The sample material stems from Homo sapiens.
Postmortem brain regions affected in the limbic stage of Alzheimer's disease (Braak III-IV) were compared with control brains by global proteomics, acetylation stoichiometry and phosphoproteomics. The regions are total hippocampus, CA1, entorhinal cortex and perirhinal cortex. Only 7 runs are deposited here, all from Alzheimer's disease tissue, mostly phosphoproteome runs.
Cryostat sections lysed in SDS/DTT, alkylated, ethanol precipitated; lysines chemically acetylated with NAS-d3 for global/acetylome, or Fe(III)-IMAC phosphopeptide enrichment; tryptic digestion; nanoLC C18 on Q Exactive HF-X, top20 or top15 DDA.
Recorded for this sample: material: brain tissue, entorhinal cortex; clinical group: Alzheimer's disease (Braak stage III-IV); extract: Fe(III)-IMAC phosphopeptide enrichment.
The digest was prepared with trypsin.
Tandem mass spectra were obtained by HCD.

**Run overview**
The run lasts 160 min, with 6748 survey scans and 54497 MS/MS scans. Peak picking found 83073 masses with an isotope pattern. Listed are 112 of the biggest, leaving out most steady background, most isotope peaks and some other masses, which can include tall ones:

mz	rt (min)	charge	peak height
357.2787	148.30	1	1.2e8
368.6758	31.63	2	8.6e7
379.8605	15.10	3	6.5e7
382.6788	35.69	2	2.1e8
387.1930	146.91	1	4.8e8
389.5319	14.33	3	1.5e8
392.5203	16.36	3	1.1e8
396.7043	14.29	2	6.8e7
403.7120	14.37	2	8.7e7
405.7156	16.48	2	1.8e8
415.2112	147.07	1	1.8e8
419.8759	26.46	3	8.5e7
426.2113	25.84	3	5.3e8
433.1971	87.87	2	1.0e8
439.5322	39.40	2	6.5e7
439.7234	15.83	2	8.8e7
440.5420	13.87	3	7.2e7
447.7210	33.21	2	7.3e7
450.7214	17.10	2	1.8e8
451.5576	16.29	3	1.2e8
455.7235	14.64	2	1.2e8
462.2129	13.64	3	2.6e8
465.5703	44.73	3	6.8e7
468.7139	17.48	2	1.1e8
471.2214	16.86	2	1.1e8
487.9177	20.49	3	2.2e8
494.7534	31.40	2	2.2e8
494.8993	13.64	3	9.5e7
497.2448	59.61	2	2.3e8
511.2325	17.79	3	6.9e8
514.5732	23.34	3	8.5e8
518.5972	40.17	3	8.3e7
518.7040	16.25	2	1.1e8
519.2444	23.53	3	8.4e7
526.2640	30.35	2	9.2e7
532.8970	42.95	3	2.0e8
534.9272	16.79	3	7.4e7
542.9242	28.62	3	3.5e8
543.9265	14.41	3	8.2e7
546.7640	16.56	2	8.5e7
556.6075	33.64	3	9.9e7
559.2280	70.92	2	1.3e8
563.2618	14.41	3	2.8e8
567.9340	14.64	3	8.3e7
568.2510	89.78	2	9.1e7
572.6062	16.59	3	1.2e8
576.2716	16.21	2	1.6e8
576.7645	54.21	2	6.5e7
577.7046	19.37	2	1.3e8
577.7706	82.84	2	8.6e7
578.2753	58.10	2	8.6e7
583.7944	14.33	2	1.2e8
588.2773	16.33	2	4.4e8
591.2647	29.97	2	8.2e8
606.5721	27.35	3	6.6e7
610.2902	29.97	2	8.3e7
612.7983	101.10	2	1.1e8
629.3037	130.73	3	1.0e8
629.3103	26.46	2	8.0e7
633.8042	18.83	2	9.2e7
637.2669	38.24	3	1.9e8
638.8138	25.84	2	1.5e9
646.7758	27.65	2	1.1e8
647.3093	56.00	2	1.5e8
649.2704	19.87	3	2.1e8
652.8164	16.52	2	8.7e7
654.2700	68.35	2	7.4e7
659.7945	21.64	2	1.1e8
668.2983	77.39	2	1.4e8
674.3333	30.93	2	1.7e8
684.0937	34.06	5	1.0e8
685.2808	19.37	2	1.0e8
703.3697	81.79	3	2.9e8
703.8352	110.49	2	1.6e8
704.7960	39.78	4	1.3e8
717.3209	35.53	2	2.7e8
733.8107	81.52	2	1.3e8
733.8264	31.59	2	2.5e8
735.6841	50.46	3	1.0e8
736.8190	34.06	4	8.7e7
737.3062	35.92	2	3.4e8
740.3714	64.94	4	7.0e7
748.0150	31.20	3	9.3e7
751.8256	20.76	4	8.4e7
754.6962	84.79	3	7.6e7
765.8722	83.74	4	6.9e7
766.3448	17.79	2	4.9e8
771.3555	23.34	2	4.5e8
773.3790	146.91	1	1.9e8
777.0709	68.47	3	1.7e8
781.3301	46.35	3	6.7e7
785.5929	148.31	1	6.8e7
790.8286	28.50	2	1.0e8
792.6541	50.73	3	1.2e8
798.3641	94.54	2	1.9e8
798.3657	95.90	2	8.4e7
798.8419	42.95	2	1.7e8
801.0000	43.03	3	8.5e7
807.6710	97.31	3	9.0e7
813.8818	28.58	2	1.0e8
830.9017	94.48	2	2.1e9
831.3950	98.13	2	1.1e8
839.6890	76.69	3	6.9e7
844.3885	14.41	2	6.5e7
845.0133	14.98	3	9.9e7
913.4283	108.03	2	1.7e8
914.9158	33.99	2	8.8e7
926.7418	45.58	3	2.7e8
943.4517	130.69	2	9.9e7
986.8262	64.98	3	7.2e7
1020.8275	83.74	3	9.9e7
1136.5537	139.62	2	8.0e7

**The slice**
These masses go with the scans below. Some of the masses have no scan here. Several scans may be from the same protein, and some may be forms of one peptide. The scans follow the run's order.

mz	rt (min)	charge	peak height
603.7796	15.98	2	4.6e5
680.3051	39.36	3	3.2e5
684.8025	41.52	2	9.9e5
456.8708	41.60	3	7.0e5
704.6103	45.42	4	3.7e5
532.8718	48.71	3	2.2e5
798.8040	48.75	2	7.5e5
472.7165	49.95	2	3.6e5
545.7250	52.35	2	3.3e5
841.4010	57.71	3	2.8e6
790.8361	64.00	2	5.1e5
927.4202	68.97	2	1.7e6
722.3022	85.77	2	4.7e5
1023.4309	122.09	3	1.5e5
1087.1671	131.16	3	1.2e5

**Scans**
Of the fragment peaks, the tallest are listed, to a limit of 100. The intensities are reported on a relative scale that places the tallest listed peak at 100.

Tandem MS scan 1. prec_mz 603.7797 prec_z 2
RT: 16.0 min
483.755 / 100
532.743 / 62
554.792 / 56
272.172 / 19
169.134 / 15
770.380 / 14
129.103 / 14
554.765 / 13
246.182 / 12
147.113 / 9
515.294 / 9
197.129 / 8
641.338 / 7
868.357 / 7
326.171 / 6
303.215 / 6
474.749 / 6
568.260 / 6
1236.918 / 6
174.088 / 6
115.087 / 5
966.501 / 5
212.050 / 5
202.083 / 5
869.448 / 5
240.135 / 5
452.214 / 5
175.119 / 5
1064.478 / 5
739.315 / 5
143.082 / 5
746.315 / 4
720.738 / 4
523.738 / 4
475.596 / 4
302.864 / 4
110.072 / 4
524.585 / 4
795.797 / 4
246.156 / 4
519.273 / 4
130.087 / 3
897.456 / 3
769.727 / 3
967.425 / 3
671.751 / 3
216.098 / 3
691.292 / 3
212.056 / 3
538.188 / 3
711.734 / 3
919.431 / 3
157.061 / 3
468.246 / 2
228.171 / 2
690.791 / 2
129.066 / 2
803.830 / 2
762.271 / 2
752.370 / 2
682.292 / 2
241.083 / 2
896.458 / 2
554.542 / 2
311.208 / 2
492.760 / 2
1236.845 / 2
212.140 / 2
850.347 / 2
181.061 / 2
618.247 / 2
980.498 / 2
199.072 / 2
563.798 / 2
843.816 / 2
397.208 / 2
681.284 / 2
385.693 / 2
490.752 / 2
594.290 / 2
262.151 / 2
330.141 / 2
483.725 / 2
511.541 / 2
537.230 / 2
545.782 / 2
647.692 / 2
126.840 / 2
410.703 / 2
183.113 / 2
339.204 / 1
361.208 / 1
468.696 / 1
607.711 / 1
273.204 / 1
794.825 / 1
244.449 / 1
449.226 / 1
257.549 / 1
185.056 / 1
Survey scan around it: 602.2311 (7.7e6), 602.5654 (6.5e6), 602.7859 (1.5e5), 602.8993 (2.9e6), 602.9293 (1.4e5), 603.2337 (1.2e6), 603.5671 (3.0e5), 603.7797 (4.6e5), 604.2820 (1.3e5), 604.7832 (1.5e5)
Putative IDs:
* AAPVEGS(ph)PDRK (confidence 0.99)
Source protein: Rab11 family-interacting protein 5 (RAB11FIP5, Q9BXF6)
Identified fragments: 147.113 is y1 | 303.215 is y2 | 515.294 is y4 | 682.292 is y5 | 739.315 is y6 | 868.357 is y7 | 967.425 is y8 | 1064.478 is y9 | 532.743 is y9++ | 568.260 is y10++ | 143.082 is b2 | 240.135 is b3 | 339.204 is b4 | 468.246 is b5 | 129.103 is y1-H2O | 130.087 is y1-NH3 | 641.338 is y6-H3PO4 | 770.380 is y7-H3PO4 | 850.347 is y7-H2O | 385.693 is y7-H3PO4++ | 869.448 is y8-H3PO4 | 966.501 is y9-H3PO4 | 483.755 is y9-H3PO4++ | 523.738 is y9-H2O++ | 519.273 is y10-H3PO4++ | 594.290 is b7-H3PO4 | 115.087 is a2 | 212.140 is a3 | 311.208 is a4 | 554.792 is parent-H3PO4++ | 169.134 is internal PV-CO | 197.129 is internal PV | 326.171 is internal PVE | 397.208 is internal APVE

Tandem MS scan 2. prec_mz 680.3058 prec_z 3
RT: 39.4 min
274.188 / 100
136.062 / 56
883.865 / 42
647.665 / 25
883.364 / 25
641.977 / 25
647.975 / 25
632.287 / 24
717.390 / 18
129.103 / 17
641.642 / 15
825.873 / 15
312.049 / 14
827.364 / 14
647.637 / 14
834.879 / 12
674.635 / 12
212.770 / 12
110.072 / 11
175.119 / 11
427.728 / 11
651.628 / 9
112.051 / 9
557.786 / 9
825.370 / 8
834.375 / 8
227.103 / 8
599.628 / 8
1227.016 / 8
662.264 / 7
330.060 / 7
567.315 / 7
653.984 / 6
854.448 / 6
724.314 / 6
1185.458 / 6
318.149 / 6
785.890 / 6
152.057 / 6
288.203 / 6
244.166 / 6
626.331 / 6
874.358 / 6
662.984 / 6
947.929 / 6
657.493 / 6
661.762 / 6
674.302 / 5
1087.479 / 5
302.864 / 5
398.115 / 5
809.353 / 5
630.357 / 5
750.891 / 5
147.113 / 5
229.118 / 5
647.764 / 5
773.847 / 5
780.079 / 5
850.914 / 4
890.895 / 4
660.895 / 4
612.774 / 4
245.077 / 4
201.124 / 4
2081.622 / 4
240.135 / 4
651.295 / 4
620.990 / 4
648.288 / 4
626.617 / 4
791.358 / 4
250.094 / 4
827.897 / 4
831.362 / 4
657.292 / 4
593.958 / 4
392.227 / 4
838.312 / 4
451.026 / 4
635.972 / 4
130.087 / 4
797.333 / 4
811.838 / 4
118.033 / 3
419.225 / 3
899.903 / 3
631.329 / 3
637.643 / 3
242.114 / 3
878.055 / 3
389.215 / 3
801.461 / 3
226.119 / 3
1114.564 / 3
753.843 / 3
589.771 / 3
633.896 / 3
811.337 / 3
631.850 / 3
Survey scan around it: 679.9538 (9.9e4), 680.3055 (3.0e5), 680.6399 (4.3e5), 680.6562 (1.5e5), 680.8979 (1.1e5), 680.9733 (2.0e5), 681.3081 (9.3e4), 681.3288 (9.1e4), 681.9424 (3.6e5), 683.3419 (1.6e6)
Putative IDs:
* SGPESGRSS(ph)PYHSQLDVR (confidence 0.55)
* SGPESGRS(ph)SPYHSQLDVR (confidence 0.35)
* SGPES(ph)GRSSPYHSQLDVR (confidence 0.10)
Source protein: Actin-binding LIM protein 3 (ABLIM3, O94929)
Identified fragments for the leading candidate: 175.119 is y1 | 274.188 is y2 | 389.215 is y3 | 630.357 is y5 | 717.390 is y6 | 854.448 is y7 | 427.728 is y7++ | 1114.564 is y9 | 557.786 is y9++ | 791.358 is y13++ | 834.879 is y14++ | 947.929 is y16++ | 632.287 is y16+++ | 651.295 is y17+++ | 242.114 is b3 | 1185.458 is b11 | 661.762 is b12++ | 883.364 is b16++ | 753.843 is y12-H2O++ | 785.890 is y14-H3PO4++ | 825.873 is y14-H2O++ | 890.895 is y15-NH3++ | 827.364 is b9-H3PO4 | 1087.479 is b11-H3PO4 | 612.774 is b12-H3PO4++ | 834.375 is b16-H3PO4++ | 874.358 is b16-H2O++ | 674.302 is parent-H2O+++ | 674.635 is parent-NH3+++ | 201.124 is internal LD-CO | 227.103 is internal PE | 229.118 is internal LD | 110.072 is Imm-H | 651.628 is y17+++ isotope | 662.264 is b12++ isotope | 883.865 is b16++ isotope

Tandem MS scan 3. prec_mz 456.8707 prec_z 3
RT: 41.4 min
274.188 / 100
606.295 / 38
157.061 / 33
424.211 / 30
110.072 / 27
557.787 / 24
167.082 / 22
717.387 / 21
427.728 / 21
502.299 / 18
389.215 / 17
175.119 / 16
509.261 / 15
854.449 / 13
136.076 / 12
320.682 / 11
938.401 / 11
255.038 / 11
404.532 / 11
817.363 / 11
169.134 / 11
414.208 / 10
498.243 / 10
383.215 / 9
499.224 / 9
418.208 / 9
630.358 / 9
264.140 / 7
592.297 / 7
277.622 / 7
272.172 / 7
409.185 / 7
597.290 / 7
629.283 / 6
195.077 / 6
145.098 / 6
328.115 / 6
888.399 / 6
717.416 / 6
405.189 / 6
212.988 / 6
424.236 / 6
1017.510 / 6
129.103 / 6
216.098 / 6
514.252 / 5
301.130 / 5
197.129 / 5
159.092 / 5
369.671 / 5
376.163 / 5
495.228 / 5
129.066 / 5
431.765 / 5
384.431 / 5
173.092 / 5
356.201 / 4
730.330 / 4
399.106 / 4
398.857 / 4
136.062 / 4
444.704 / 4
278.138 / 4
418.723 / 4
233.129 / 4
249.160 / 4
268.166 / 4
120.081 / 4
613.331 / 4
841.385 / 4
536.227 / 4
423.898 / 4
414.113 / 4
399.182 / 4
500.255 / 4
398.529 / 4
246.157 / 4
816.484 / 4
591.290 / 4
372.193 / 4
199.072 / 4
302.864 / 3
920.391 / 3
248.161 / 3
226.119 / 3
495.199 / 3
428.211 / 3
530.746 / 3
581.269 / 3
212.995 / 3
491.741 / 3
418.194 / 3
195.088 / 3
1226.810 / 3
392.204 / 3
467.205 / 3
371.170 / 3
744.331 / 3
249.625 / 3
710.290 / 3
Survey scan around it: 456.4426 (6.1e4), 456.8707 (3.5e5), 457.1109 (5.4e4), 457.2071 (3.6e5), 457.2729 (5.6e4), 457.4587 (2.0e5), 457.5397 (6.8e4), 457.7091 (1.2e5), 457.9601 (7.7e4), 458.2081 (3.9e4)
Putative IDs:
* SS(ph)PYHSQLDVR (confidence 0.90)
* S(ph)SPYHSQLDVR (confidence 0.05)
Source protein: Actin-binding LIM protein 3 (ABLIM3, O94929)
Identified fragments for the leading candidate: 175.119 is y1 | 274.188 is y2 | 389.215 is y3 | 502.299 is y4 | 630.358 is y5 | 717.387 is y6 | 854.449 is y7 | 427.728 is y7++ | 1017.510 is y8 | 509.261 is y8++ | 557.787 is y9++ | 372.193 is y9+++ | 255.038 is b2 | 613.331 is y5-NH3 | 418.723 is y7-H2O++ | 500.255 is y8-H2O++ | 592.297 is y10-H3PO4++ | 157.061 is b2-H3PO4 | 277.622 is b5-H3PO4++ | 499.224 is b9-H3PO4++ | 424.211 is parent-H3PO4+++ | 216.098 is internal SQ | 301.130 is internal YH | 110.072 is Imm-H | 136.076 is Imm-Y

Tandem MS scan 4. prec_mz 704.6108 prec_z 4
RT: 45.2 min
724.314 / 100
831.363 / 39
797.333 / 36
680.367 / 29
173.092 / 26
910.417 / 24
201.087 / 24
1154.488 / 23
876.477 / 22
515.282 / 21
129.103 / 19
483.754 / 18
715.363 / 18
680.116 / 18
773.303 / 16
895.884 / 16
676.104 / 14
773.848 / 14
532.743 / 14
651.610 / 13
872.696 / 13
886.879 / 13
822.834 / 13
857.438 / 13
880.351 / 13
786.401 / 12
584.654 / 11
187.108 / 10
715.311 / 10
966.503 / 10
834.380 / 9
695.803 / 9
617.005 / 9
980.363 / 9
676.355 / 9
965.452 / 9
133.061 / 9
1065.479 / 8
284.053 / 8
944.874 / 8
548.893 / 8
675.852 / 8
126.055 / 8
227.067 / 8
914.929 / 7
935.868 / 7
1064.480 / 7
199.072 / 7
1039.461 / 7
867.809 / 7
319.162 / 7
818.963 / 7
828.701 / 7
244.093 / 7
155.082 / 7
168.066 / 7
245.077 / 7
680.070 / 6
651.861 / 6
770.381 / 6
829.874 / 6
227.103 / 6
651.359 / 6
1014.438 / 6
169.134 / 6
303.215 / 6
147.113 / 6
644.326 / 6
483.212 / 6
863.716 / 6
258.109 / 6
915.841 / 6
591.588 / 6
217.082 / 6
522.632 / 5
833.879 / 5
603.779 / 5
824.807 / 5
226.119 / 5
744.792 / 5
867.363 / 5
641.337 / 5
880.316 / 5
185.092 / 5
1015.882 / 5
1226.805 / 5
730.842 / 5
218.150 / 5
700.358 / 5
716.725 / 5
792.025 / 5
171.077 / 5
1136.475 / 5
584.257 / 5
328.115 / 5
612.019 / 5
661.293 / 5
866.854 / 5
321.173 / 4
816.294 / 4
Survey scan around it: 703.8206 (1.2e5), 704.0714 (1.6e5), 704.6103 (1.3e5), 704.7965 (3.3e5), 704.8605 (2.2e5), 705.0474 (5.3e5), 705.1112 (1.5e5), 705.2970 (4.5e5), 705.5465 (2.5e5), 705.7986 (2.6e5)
Relative to scan 1, the neutral mass is about 1608.87 Da heavier. Recurring here: scan 1's y1, y2, y9 and y9++.
Putative IDs:
* DPTQKPSPHPVKPLSAAPVEGS(ph)PDRK (confidence 0.90)
Source protein: Rab11 family-interacting protein 5 (RAB11FIP5, Q9BXF6)
Identified fragments: 147.113 is y1 | 303.215 is y2 | 1064.480 is y9 | 532.743 is y9++ | 603.779 is y11++ | 675.852 is y25++++ | 876.477 is b17++ | 584.654 is b17+++ | 617.005 is b18+++ | 129.103 is y1-H2O | 641.337 is y6-H3PO4 | 321.173 is y6-H3PO4++ | 770.381 is y7-H3PO4 | 966.503 is y9-H3PO4 | 483.754 is y9-H3PO4++ | 857.438 is y16-NH3++ | 185.092 is a2 | 680.116 is parent-H3PO4++++ | 700.358 is parent-NH3++++ | 676.104 is y25++++ isotope | 676.355 is y25++++ 2nd isotope | 680.367 is parent-H3PO4++++ isotope | 1065.479 is y9 isotope

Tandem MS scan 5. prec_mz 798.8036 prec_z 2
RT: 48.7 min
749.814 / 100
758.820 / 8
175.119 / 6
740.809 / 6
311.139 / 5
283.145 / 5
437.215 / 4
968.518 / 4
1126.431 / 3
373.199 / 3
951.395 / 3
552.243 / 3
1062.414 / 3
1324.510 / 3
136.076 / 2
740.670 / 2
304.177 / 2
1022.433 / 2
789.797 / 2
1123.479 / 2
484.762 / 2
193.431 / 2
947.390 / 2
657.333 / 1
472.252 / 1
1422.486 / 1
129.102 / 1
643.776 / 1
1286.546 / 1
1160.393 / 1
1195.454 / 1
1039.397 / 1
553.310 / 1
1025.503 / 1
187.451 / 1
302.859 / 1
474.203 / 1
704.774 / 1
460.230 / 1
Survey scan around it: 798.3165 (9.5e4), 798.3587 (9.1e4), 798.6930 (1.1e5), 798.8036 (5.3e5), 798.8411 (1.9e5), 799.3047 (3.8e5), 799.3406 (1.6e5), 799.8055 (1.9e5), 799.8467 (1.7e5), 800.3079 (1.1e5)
Putative IDs:
* RFS(ph)SGGEEDDFDR (confidence 0.95)
Source protein: Actin-binding LIM protein 3 (ABLIM3, O94929)
Identified fragments: 175.119 is y1 | 437.215 is y3 | 552.243 is y4 | 1039.397 is y9 | 1126.431 is y10 | 304.177 is b2 | 1160.393 is b10 | 1422.486 is b12 | 1195.454 is y11-H3PO4 | 373.199 is b3-H3PO4 | 460.230 is b4-H3PO4 | 947.390 is b9-H3PO4 | 1062.414 is b10-H3PO4 | 1324.510 is b12-H3PO4 | 749.814 is parent-H3PO4++ | 789.797 is parent-H2O++

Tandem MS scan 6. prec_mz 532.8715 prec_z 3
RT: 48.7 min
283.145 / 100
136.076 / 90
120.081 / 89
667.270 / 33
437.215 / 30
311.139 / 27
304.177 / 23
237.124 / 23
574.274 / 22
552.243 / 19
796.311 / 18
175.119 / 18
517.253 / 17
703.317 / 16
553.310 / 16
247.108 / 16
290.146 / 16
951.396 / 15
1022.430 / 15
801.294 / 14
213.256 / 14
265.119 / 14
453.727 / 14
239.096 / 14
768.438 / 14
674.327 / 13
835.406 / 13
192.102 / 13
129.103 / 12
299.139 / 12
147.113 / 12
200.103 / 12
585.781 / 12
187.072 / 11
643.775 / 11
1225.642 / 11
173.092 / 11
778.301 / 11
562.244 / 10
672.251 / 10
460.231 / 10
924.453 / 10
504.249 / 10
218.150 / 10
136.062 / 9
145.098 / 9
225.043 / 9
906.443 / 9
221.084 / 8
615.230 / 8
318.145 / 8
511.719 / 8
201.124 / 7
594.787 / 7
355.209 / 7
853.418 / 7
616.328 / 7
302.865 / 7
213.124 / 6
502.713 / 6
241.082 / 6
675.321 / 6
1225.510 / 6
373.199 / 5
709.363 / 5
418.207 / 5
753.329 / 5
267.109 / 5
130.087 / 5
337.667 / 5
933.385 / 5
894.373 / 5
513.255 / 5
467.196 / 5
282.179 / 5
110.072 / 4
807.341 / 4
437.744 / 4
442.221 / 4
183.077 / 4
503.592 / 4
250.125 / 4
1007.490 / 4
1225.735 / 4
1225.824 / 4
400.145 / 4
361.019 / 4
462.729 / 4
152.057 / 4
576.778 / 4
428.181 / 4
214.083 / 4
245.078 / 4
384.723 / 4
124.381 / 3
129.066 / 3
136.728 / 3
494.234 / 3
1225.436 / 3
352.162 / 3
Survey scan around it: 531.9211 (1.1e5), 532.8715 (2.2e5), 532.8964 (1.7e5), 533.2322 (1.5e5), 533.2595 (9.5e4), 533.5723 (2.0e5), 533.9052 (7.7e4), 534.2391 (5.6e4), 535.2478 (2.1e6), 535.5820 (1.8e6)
The same neutral mass as scan 5, at another charge and at about the same time. Recurring here: that scan's b2, y1, y3 and y4.
Putative IDs:
* RFS(ph)SGGEEDDFDR (confidence 0.75)
* RFSS(ph)GGEEDDFDR (confidence 0.20)
Source protein: Actin-binding LIM protein 3 (ABLIM3, O94929)
Identified fragments for the leading candidate: 175.119 is y1 | 290.146 is y2 | 437.215 is y3 | 552.243 is y4 | 667.270 is y5 | 796.311 is y6 | 304.177 is b2 | 615.230 is b5 | 672.251 is b6 | 801.294 is b7 | 778.301 is y6-H2O | 373.199 is b3-H3PO4 | 460.231 is b4-H3PO4 | 517.253 is b5-H3PO4 | 574.274 is b6-H3PO4 | 703.317 is b7-H3PO4 | 352.162 is b7-H3PO4++ | 120.081 is Imm-F

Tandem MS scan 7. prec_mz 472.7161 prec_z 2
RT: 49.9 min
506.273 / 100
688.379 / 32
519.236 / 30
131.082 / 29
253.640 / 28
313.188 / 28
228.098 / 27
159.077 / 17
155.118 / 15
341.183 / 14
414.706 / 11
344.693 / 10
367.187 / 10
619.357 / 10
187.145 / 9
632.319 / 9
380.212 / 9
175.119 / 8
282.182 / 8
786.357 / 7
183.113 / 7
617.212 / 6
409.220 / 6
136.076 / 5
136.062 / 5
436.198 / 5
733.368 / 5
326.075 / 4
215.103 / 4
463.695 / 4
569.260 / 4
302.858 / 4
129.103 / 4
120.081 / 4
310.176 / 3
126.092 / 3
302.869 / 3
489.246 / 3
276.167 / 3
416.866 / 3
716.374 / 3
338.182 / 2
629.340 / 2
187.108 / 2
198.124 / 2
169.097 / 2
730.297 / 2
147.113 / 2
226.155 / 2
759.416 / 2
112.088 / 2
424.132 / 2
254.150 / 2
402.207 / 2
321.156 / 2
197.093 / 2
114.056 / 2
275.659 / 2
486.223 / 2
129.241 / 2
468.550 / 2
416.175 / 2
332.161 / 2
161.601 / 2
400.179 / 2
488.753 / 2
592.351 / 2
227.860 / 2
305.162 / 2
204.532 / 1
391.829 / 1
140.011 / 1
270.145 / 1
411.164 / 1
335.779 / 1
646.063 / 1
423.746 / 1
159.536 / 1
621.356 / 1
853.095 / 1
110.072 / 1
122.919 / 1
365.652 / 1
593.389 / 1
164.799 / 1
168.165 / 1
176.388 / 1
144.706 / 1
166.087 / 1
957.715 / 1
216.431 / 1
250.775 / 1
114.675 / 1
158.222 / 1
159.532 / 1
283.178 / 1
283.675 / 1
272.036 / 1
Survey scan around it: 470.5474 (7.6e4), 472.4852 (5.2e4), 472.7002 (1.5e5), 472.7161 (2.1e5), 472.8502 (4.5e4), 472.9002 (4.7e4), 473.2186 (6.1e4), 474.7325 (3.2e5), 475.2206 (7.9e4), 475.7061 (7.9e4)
Putative IDs:
* SAS(ph)LPAYR (confidence 0.99)
Source protein: Actin-binding LIM protein 3 (ABLIM3, O94929)
Identified fragments: 175.119 is y1 | 338.182 is y2 | 409.220 is y3 | 506.273 is y4 | 253.640 is y4++ | 619.357 is y5 | 786.357 is y6 | 159.077 is b2 | 326.075 is b3 | 321.156 is y2-NH3 | 489.246 is y4-NH3 | 688.379 is y6-H3PO4 | 344.693 is y6-H3PO4++ | 759.416 is y7-H3PO4 | 380.212 is y7-H3PO4++ | 228.098 is b3-H3PO4 | 341.183 is b4-H3PO4 | 131.082 is a2 | 169.097 is internal PA | 282.182 is internal LPA | 332.161 is internal PAY | 112.088 is Imm-R-NH3 | 136.076 is Imm-Y

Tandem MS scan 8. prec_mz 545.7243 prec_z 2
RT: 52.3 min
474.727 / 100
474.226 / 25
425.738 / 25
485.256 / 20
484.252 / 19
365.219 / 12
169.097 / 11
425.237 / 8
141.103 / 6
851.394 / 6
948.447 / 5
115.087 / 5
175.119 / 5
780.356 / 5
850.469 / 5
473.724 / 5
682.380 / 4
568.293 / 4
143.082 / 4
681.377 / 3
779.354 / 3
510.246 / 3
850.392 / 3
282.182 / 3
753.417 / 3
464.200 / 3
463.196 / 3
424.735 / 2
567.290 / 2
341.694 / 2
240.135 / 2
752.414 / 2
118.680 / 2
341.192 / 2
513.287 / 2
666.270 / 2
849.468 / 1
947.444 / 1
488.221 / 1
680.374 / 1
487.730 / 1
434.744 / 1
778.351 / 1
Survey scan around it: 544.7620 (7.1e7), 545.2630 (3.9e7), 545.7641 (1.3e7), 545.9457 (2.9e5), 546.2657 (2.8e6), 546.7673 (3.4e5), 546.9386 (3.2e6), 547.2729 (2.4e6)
Putative IDs:
* QGMS(ph)PTFSR (confidence 0.55)
Source protein: Actin-binding LIM protein 3 (ABLIM3, O94929), if the peptide is right
Identified fragments: 175.119 is y1

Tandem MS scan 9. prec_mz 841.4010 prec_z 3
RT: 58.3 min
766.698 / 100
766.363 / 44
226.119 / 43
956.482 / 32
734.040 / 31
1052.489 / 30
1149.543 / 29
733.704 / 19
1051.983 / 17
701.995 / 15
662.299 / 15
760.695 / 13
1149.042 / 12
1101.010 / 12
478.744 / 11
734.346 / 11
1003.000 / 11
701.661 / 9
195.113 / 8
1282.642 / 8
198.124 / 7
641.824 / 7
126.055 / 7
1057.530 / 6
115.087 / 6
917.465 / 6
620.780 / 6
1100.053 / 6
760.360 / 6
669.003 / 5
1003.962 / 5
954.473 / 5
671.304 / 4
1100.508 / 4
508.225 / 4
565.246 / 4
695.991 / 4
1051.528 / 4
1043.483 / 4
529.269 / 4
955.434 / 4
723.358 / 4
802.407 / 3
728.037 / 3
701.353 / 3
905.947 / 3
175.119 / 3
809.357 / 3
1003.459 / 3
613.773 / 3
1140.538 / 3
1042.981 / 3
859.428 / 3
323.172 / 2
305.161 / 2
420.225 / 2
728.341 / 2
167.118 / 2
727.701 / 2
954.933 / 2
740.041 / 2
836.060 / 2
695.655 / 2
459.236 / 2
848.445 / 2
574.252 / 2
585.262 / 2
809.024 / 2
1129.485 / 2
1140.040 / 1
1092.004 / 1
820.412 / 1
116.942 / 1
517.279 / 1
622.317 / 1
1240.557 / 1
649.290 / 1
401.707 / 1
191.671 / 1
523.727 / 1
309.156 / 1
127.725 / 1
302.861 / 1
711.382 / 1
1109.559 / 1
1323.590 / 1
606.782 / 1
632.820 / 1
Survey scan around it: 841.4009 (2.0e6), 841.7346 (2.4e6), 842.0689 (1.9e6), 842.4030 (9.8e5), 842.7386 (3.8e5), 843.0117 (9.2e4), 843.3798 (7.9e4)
Putative IDs:
* PQPPPPPPGAHS(ph)PGATPGPGTATAER (confidence 0.90)
Identified fragments: 175.119 is y1 | 802.407 is y8 | 401.707 is y8++ | 859.428 is y9 | 956.482 is y10 | 478.744 is y10++ | 1057.530 is y11 | 529.269 is y11++ | 1282.642 is y14 | 641.824 is y14++ | 954.933 is y20++ | 1003.459 is y21++ | 1051.983 is y22++ | 1100.508 is y23++ | 1149.042 is y24++ | 766.363 is y24+++ | 226.119 is b2 | 323.172 is b3 | 420.225 is b4 | 517.279 is b5 | 711.382 is b7 | 1240.557 is b12 | 620.780 is b12++ | 632.820 is y14-H2O++ | 905.947 is y20-H3PO4++ | 954.473 is y21-H3PO4++ | 1003.000 is y22-H3PO4++ | 1042.981 is y22-H2O++ | 1043.483 is y22-NH3++ | 1051.528 is y23-H3PO4++ | 1092.004 is y23-NH3++ | 1100.053 is y24-H3PO4++ | 1140.040 is y24-H2O++ | 1140.538 is y24-NH3++ | 305.161 is b3-H2O | 1101.010 is b24-H2O++ | 198.124 is a2 | 309.156 is internal PGPG | 766.698 is y24+++ isotope | 955.434 is y20++ isotope | 1003.962 is y21++ isotope | 1052.489 is y22++ isotope | 1149.543 is y24++ isotope

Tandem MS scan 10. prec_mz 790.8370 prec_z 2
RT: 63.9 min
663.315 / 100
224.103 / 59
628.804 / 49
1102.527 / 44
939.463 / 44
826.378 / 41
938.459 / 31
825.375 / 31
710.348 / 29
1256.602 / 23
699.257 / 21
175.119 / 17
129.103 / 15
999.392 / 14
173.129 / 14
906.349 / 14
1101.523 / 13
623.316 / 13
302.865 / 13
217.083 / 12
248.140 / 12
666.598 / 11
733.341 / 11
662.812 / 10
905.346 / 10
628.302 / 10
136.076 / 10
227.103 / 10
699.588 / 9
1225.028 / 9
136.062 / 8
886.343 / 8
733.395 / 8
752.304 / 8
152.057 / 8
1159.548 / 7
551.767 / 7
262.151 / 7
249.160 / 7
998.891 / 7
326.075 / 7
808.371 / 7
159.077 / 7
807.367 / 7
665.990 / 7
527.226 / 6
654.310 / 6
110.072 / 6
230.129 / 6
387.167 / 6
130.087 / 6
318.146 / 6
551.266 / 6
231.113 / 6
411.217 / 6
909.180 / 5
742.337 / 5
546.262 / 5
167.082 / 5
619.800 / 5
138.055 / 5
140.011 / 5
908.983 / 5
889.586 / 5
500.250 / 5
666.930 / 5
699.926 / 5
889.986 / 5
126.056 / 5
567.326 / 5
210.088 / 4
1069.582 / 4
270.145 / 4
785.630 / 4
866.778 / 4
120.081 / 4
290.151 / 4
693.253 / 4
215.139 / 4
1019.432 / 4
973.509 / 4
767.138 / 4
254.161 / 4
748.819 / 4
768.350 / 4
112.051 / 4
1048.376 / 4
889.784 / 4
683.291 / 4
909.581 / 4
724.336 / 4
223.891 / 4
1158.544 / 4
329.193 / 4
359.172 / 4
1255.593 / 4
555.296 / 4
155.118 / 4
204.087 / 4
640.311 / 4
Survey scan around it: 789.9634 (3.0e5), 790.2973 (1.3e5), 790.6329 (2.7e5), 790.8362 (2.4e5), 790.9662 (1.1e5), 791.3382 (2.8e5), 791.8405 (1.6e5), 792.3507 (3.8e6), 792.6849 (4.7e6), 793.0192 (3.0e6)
Putative IDs:
* ASS(ph)PGYIDSPTYSR (confidence 0.98)
Source protein: Actin-binding LIM protein 3 (ABLIM3, O94929)
Identified fragments: 175.119 is y1 | 262.151 is y2 | 623.316 is y5 | 710.348 is y6 | 825.375 is y7 | 938.459 is y8 | 1101.523 is y9 | 551.266 is y9++ | 1158.544 is y10 | 1255.593 is y11 | 628.302 is y11++ | 159.077 is b2 | 326.075 is b3 | 807.367 is y7-H2O | 662.812 is y12-H3PO4++ | 136.076 is Imm-Y | 551.767 is y9++ isotope

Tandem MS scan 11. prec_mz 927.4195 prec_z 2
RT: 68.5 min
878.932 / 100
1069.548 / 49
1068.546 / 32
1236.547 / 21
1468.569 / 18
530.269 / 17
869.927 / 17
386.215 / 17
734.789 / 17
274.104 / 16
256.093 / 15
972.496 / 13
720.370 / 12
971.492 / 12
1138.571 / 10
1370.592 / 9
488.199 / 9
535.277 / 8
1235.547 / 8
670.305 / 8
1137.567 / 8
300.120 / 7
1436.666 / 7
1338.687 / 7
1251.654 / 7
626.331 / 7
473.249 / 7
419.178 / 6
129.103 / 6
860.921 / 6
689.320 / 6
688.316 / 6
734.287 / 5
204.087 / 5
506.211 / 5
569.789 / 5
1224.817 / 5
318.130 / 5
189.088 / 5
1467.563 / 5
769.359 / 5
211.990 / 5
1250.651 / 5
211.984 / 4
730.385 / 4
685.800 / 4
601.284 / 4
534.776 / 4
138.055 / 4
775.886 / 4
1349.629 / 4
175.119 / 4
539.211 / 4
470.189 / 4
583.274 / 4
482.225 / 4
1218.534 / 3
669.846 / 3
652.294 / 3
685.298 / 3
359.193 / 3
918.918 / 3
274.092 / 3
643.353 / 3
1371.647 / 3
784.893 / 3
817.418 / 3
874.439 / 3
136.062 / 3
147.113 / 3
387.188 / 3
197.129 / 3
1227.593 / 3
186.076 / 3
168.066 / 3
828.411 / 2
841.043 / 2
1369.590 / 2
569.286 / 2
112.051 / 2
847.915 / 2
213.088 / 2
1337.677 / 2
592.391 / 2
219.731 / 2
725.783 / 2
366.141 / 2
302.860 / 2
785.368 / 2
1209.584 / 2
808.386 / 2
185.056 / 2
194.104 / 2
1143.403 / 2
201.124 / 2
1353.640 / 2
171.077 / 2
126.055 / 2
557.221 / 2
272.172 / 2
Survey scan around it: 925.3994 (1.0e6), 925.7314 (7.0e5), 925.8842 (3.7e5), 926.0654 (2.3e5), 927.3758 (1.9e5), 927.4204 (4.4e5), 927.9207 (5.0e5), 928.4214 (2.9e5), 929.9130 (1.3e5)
Putative IDs:
* TSETSIS(ph)PPGSSIGSPNR (confidence 0.99)
Source protein: Actin-binding LIM protein 3 (ABLIM3, O94929)
Identified fragments: 175.119 is y1 | 386.215 is y3 | 473.249 is y4 | 530.269 is y5 | 643.353 is y6 | 730.385 is y7 | 817.418 is y8 | 874.439 is y9 | 971.492 is y10 | 1068.546 is y11 | 534.776 is y11++ | 1235.547 is y12 | 189.088 is b2 | 318.130 is b3 | 419.178 is b4 | 506.211 is b5 | 626.331 is y6-NH3 | 1137.567 is y12-H3PO4 | 569.286 is y12-H3PO4++ | 1250.651 is y13-H3PO4 | 1337.677 is y14-H3PO4 | 171.077 is b2-H2O | 300.120 is b3-H2O | 488.199 is b5-H2O | 601.284 is b6-H2O | 688.316 is b7-H3PO4 | 785.368 is b8-H3PO4 | 972.496 is y10 isotope | 1138.571 is y12-H3PO4 isotope | 1251.654 is y13-H3PO4 isotope

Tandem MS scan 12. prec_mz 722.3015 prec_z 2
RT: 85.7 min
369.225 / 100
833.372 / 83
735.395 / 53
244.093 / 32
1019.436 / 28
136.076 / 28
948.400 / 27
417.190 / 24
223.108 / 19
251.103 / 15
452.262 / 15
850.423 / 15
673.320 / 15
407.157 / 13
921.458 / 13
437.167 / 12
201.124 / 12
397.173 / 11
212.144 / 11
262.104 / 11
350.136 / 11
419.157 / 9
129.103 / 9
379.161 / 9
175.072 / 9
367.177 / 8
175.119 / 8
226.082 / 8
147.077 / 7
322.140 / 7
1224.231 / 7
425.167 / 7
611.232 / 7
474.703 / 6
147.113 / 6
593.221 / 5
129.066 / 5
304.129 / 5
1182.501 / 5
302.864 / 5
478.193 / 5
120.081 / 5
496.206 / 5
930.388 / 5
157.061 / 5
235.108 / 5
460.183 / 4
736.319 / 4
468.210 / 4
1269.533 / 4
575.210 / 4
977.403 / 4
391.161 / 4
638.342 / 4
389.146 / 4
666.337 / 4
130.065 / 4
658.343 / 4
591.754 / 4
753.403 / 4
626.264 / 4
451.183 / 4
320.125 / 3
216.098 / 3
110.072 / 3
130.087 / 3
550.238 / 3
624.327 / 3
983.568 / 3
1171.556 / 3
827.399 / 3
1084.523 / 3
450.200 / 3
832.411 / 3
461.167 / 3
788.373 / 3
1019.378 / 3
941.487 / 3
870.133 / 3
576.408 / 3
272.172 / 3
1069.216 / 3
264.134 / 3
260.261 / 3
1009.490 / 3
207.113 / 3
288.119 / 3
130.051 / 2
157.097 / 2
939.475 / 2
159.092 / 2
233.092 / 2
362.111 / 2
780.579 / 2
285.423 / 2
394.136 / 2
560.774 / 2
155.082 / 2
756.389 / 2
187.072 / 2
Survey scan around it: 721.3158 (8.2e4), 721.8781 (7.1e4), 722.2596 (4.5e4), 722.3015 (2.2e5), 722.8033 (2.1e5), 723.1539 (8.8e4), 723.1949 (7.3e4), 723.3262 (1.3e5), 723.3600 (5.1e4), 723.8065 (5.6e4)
Putative IDs:
* SSSYADPWT(ph)PPR (confidence 0.99)
Source protein: Actin-binding LIM protein 3 (ABLIM3, O94929)
Identified fragments: 175.119 is y1 | 272.172 is y2 | 369.225 is y3 | 550.238 is y4 | 736.319 is y5 | 833.372 is y6 | 417.190 is y6++ | 948.400 is y7 | 474.703 is y7++ | 1019.436 is y8 | 1182.501 is y9 | 591.754 is y9++ | 1269.533 is y10 | 175.072 is b2 | 262.104 is b3 | 425.167 is b4 | 496.206 is b5 | 611.232 is b6 | 452.262 is y4-H3PO4 | 638.342 is y5-H3PO4 | 735.395 is y6-H3PO4 | 850.423 is y7-H3PO4 | 930.388 is y7-H2O | 921.458 is y8-H3PO4 | 1084.523 is y9-H3PO4 | 1171.556 is y10-H3PO4 | 626.264 is y10-H2O++ | 157.061 is b2-H2O | 244.093 is b3-H2O | 407.157 is b4-H2O | 478.193 is b5-H2O | 593.221 is b6-H2O | 977.403 is b9-H3PO4 | 147.077 is a2 | 397.173 is a4 | 468.210 is a5 | 673.320 is parent-H3PO4++ | 187.072 is internal AD | 207.113 is internal YA-CO | 223.108 is internal SY-CO | 233.092 is internal SY-H2O | 235.108 is internal YA | 251.103 is internal SY | 304.129 is internal SYA-H2O | 322.140 is internal SYA | 350.136 is internal YAD | 437.167 is internal SYAD | 136.076 is Imm-Y | 159.092 is Imm-W

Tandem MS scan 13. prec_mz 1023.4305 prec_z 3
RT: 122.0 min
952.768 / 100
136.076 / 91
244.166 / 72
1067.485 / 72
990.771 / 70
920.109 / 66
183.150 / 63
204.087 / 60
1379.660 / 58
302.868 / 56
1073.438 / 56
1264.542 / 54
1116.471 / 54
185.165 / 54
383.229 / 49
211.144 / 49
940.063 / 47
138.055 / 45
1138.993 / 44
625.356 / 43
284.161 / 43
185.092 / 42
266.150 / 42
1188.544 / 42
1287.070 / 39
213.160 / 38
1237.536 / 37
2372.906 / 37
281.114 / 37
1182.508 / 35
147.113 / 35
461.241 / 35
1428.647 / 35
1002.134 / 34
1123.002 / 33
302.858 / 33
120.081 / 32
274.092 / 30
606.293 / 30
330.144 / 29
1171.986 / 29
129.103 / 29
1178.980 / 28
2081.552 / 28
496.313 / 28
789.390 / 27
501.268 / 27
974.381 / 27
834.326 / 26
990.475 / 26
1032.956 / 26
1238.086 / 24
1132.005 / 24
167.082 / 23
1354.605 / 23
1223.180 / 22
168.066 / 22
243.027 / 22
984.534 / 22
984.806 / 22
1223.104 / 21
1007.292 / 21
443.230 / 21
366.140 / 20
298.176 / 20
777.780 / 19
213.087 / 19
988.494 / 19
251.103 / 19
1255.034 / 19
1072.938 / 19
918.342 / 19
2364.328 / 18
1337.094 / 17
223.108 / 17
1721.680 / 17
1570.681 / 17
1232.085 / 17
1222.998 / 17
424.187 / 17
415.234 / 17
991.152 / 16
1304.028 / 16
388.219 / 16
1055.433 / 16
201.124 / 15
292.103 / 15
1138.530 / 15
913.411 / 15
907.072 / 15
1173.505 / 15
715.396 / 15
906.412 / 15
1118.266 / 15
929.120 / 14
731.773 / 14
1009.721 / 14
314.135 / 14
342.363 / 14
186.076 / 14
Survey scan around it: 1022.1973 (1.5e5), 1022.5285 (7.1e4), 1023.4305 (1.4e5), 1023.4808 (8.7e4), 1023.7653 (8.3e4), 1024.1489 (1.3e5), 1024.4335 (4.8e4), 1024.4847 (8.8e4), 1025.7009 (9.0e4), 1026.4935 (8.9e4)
Putative IDs:
* YSPIYS(ph)PDPYYASESEYWTYHGSPK with an M+1 precursor (confidence 0.90)
Source protein: Actin-binding LIM protein 3 (ABLIM3, O94929)
Identified fragments: 147.113 is y1 | 244.166 is y2 | 388.219 is y4 | 789.390 is y7 | 1138.530 is y9 | 1354.605 is y11 | 1570.681 is y13 | 1032.956 is y17++ | 1138.993 is y19++ | 1304.028 is y21++ | 251.103 is b2 | 461.241 is b4 | 129.103 is y1-H2O | 1173.505 is y20-H3PO4++ | 1255.034 is y21-H3PO4++ | 330.144 is b3-H2O | 443.230 is b4-H2O | 606.293 is b5-H2O | 223.108 is a2 | 136.076 is Imm-Y

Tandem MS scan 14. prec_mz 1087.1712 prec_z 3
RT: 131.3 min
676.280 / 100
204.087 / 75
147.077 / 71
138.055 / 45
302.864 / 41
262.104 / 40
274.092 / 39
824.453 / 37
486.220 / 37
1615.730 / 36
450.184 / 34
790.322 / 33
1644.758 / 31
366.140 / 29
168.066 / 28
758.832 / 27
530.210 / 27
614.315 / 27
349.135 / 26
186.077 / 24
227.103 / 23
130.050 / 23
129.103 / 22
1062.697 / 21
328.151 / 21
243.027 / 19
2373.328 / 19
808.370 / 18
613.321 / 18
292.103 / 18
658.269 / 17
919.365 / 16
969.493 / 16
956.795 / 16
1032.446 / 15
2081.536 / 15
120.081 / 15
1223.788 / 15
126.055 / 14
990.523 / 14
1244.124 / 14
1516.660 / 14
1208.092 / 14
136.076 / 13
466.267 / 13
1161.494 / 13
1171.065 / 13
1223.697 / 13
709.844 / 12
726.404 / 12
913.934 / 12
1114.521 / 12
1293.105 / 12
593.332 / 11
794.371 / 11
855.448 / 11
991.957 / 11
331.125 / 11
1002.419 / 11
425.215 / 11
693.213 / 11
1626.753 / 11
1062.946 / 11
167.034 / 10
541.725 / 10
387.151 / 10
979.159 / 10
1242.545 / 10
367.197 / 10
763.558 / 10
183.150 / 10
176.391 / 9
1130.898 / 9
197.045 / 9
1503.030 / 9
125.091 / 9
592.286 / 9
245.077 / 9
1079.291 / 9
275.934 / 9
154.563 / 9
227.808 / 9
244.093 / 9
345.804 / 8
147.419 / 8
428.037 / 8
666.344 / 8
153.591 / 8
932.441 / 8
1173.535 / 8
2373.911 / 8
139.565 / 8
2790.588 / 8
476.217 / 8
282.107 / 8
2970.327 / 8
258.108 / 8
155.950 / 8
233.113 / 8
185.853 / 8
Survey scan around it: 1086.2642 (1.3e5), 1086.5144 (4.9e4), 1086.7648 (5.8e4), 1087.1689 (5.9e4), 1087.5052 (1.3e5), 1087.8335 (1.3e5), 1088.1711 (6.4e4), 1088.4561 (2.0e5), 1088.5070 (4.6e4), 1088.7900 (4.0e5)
Putative IDs:
* SPSDVKPLPS(ph)PDTDVPLSSVEIENPETSDQ (confidence 0.95)
Source protein: Glycophorin-A (GYPA, P02724)
Identified fragments: 147.077 is y1 | 262.104 is y2 | 349.135 is y3 | 450.184 is y4 | 676.280 is y6 | 790.322 is y7 | 919.365 is y8 | 1032.446 is y9 | 1161.494 is y10 | 1644.758 is y15 | 387.151 is b4 | 486.220 is b5 | 614.315 is b6 | 824.453 is b8 | 1516.660 is b14 | 758.832 is b14++ | 1615.730 is b15 | 808.370 is b15++ | 1114.521 is b21++ | 1171.065 is b22++ | 130.050 is y1-NH3 | 244.093 is y2-H2O | 245.077 is y2-NH3 | 331.125 is y3-H2O | 658.269 is y6-H2O | 1242.545 is y11-H2O | 1626.753 is y15-H2O | 990.523 is b10-H3PO4 | 709.844 is b14-H3PO4++ | 991.957 is b19-NH3++ | 227.103 is internal PE | 328.151 is internal PET | 530.210 is internal PETSD | 613.321 is internal PLSSVE | 693.213 is internal PS(ph)PDTD

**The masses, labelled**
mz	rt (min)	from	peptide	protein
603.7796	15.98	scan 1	AAPVEGS(ph)PDRK	RAB11FIP5
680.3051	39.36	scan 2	SGPESGRSS(ph)PYHSQLDVR (site uncertain)	ABLIM3
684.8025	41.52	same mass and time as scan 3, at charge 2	SS(ph)PYHSQLDVR (site uncertain)	ABLIM3
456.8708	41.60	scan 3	SS(ph)PYHSQLDVR (site uncertain)	ABLIM3
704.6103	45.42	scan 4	DPTQKPSPHPVKPLSAAPVEGS(ph)PDRK	RAB11FIP5
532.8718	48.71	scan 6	RFS(ph)SGGEEDDFDR (site uncertain)	ABLIM3
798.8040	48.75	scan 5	RFS(ph)SGGEEDDFDR	ABLIM3
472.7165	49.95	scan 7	SAS(ph)LPAYR	ABLIM3
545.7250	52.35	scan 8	QGMS(ph)PTFSR (uncertain)	ABLIM3, if the peptide is right
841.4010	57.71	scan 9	PQPPPPPPGAHS(ph)PGATPGPGTATAER	-
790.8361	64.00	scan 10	ASS(ph)PGYIDSPTYSR	ABLIM3
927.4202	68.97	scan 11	TSETSIS(ph)PPGSSIGSPNR	ABLIM3
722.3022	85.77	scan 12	SSSYADPWT(ph)PPR	ABLIM3
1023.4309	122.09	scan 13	YSPIYS(ph)PDPYYASESEYWTYHGSPK with an M+1 precursor	ABLIM3
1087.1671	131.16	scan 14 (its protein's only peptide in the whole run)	SPSDVKPLPS(ph)PDTDVPLSSVEIENPETSDQ	GYPA (rests on one peptide)

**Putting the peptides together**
- Scans 1 and 4: 2 peptides of Rab11 family-interacting protein 5 (RAB11FIP5, Q9BXF6). These scans cover residues 517-542 of its 653 residues.
- Scans 2, 3, 5, 6, 7, 10, 11, 12 and 13: 8 peptides of Actin-binding LIM protein 3 (ABLIM3, O94929). These scans cover residues 276-293, 371-384, 401-418, 471-495, 501-513, 535-546 and 583-590 of its 683 residues. Scan 8 may belong here too.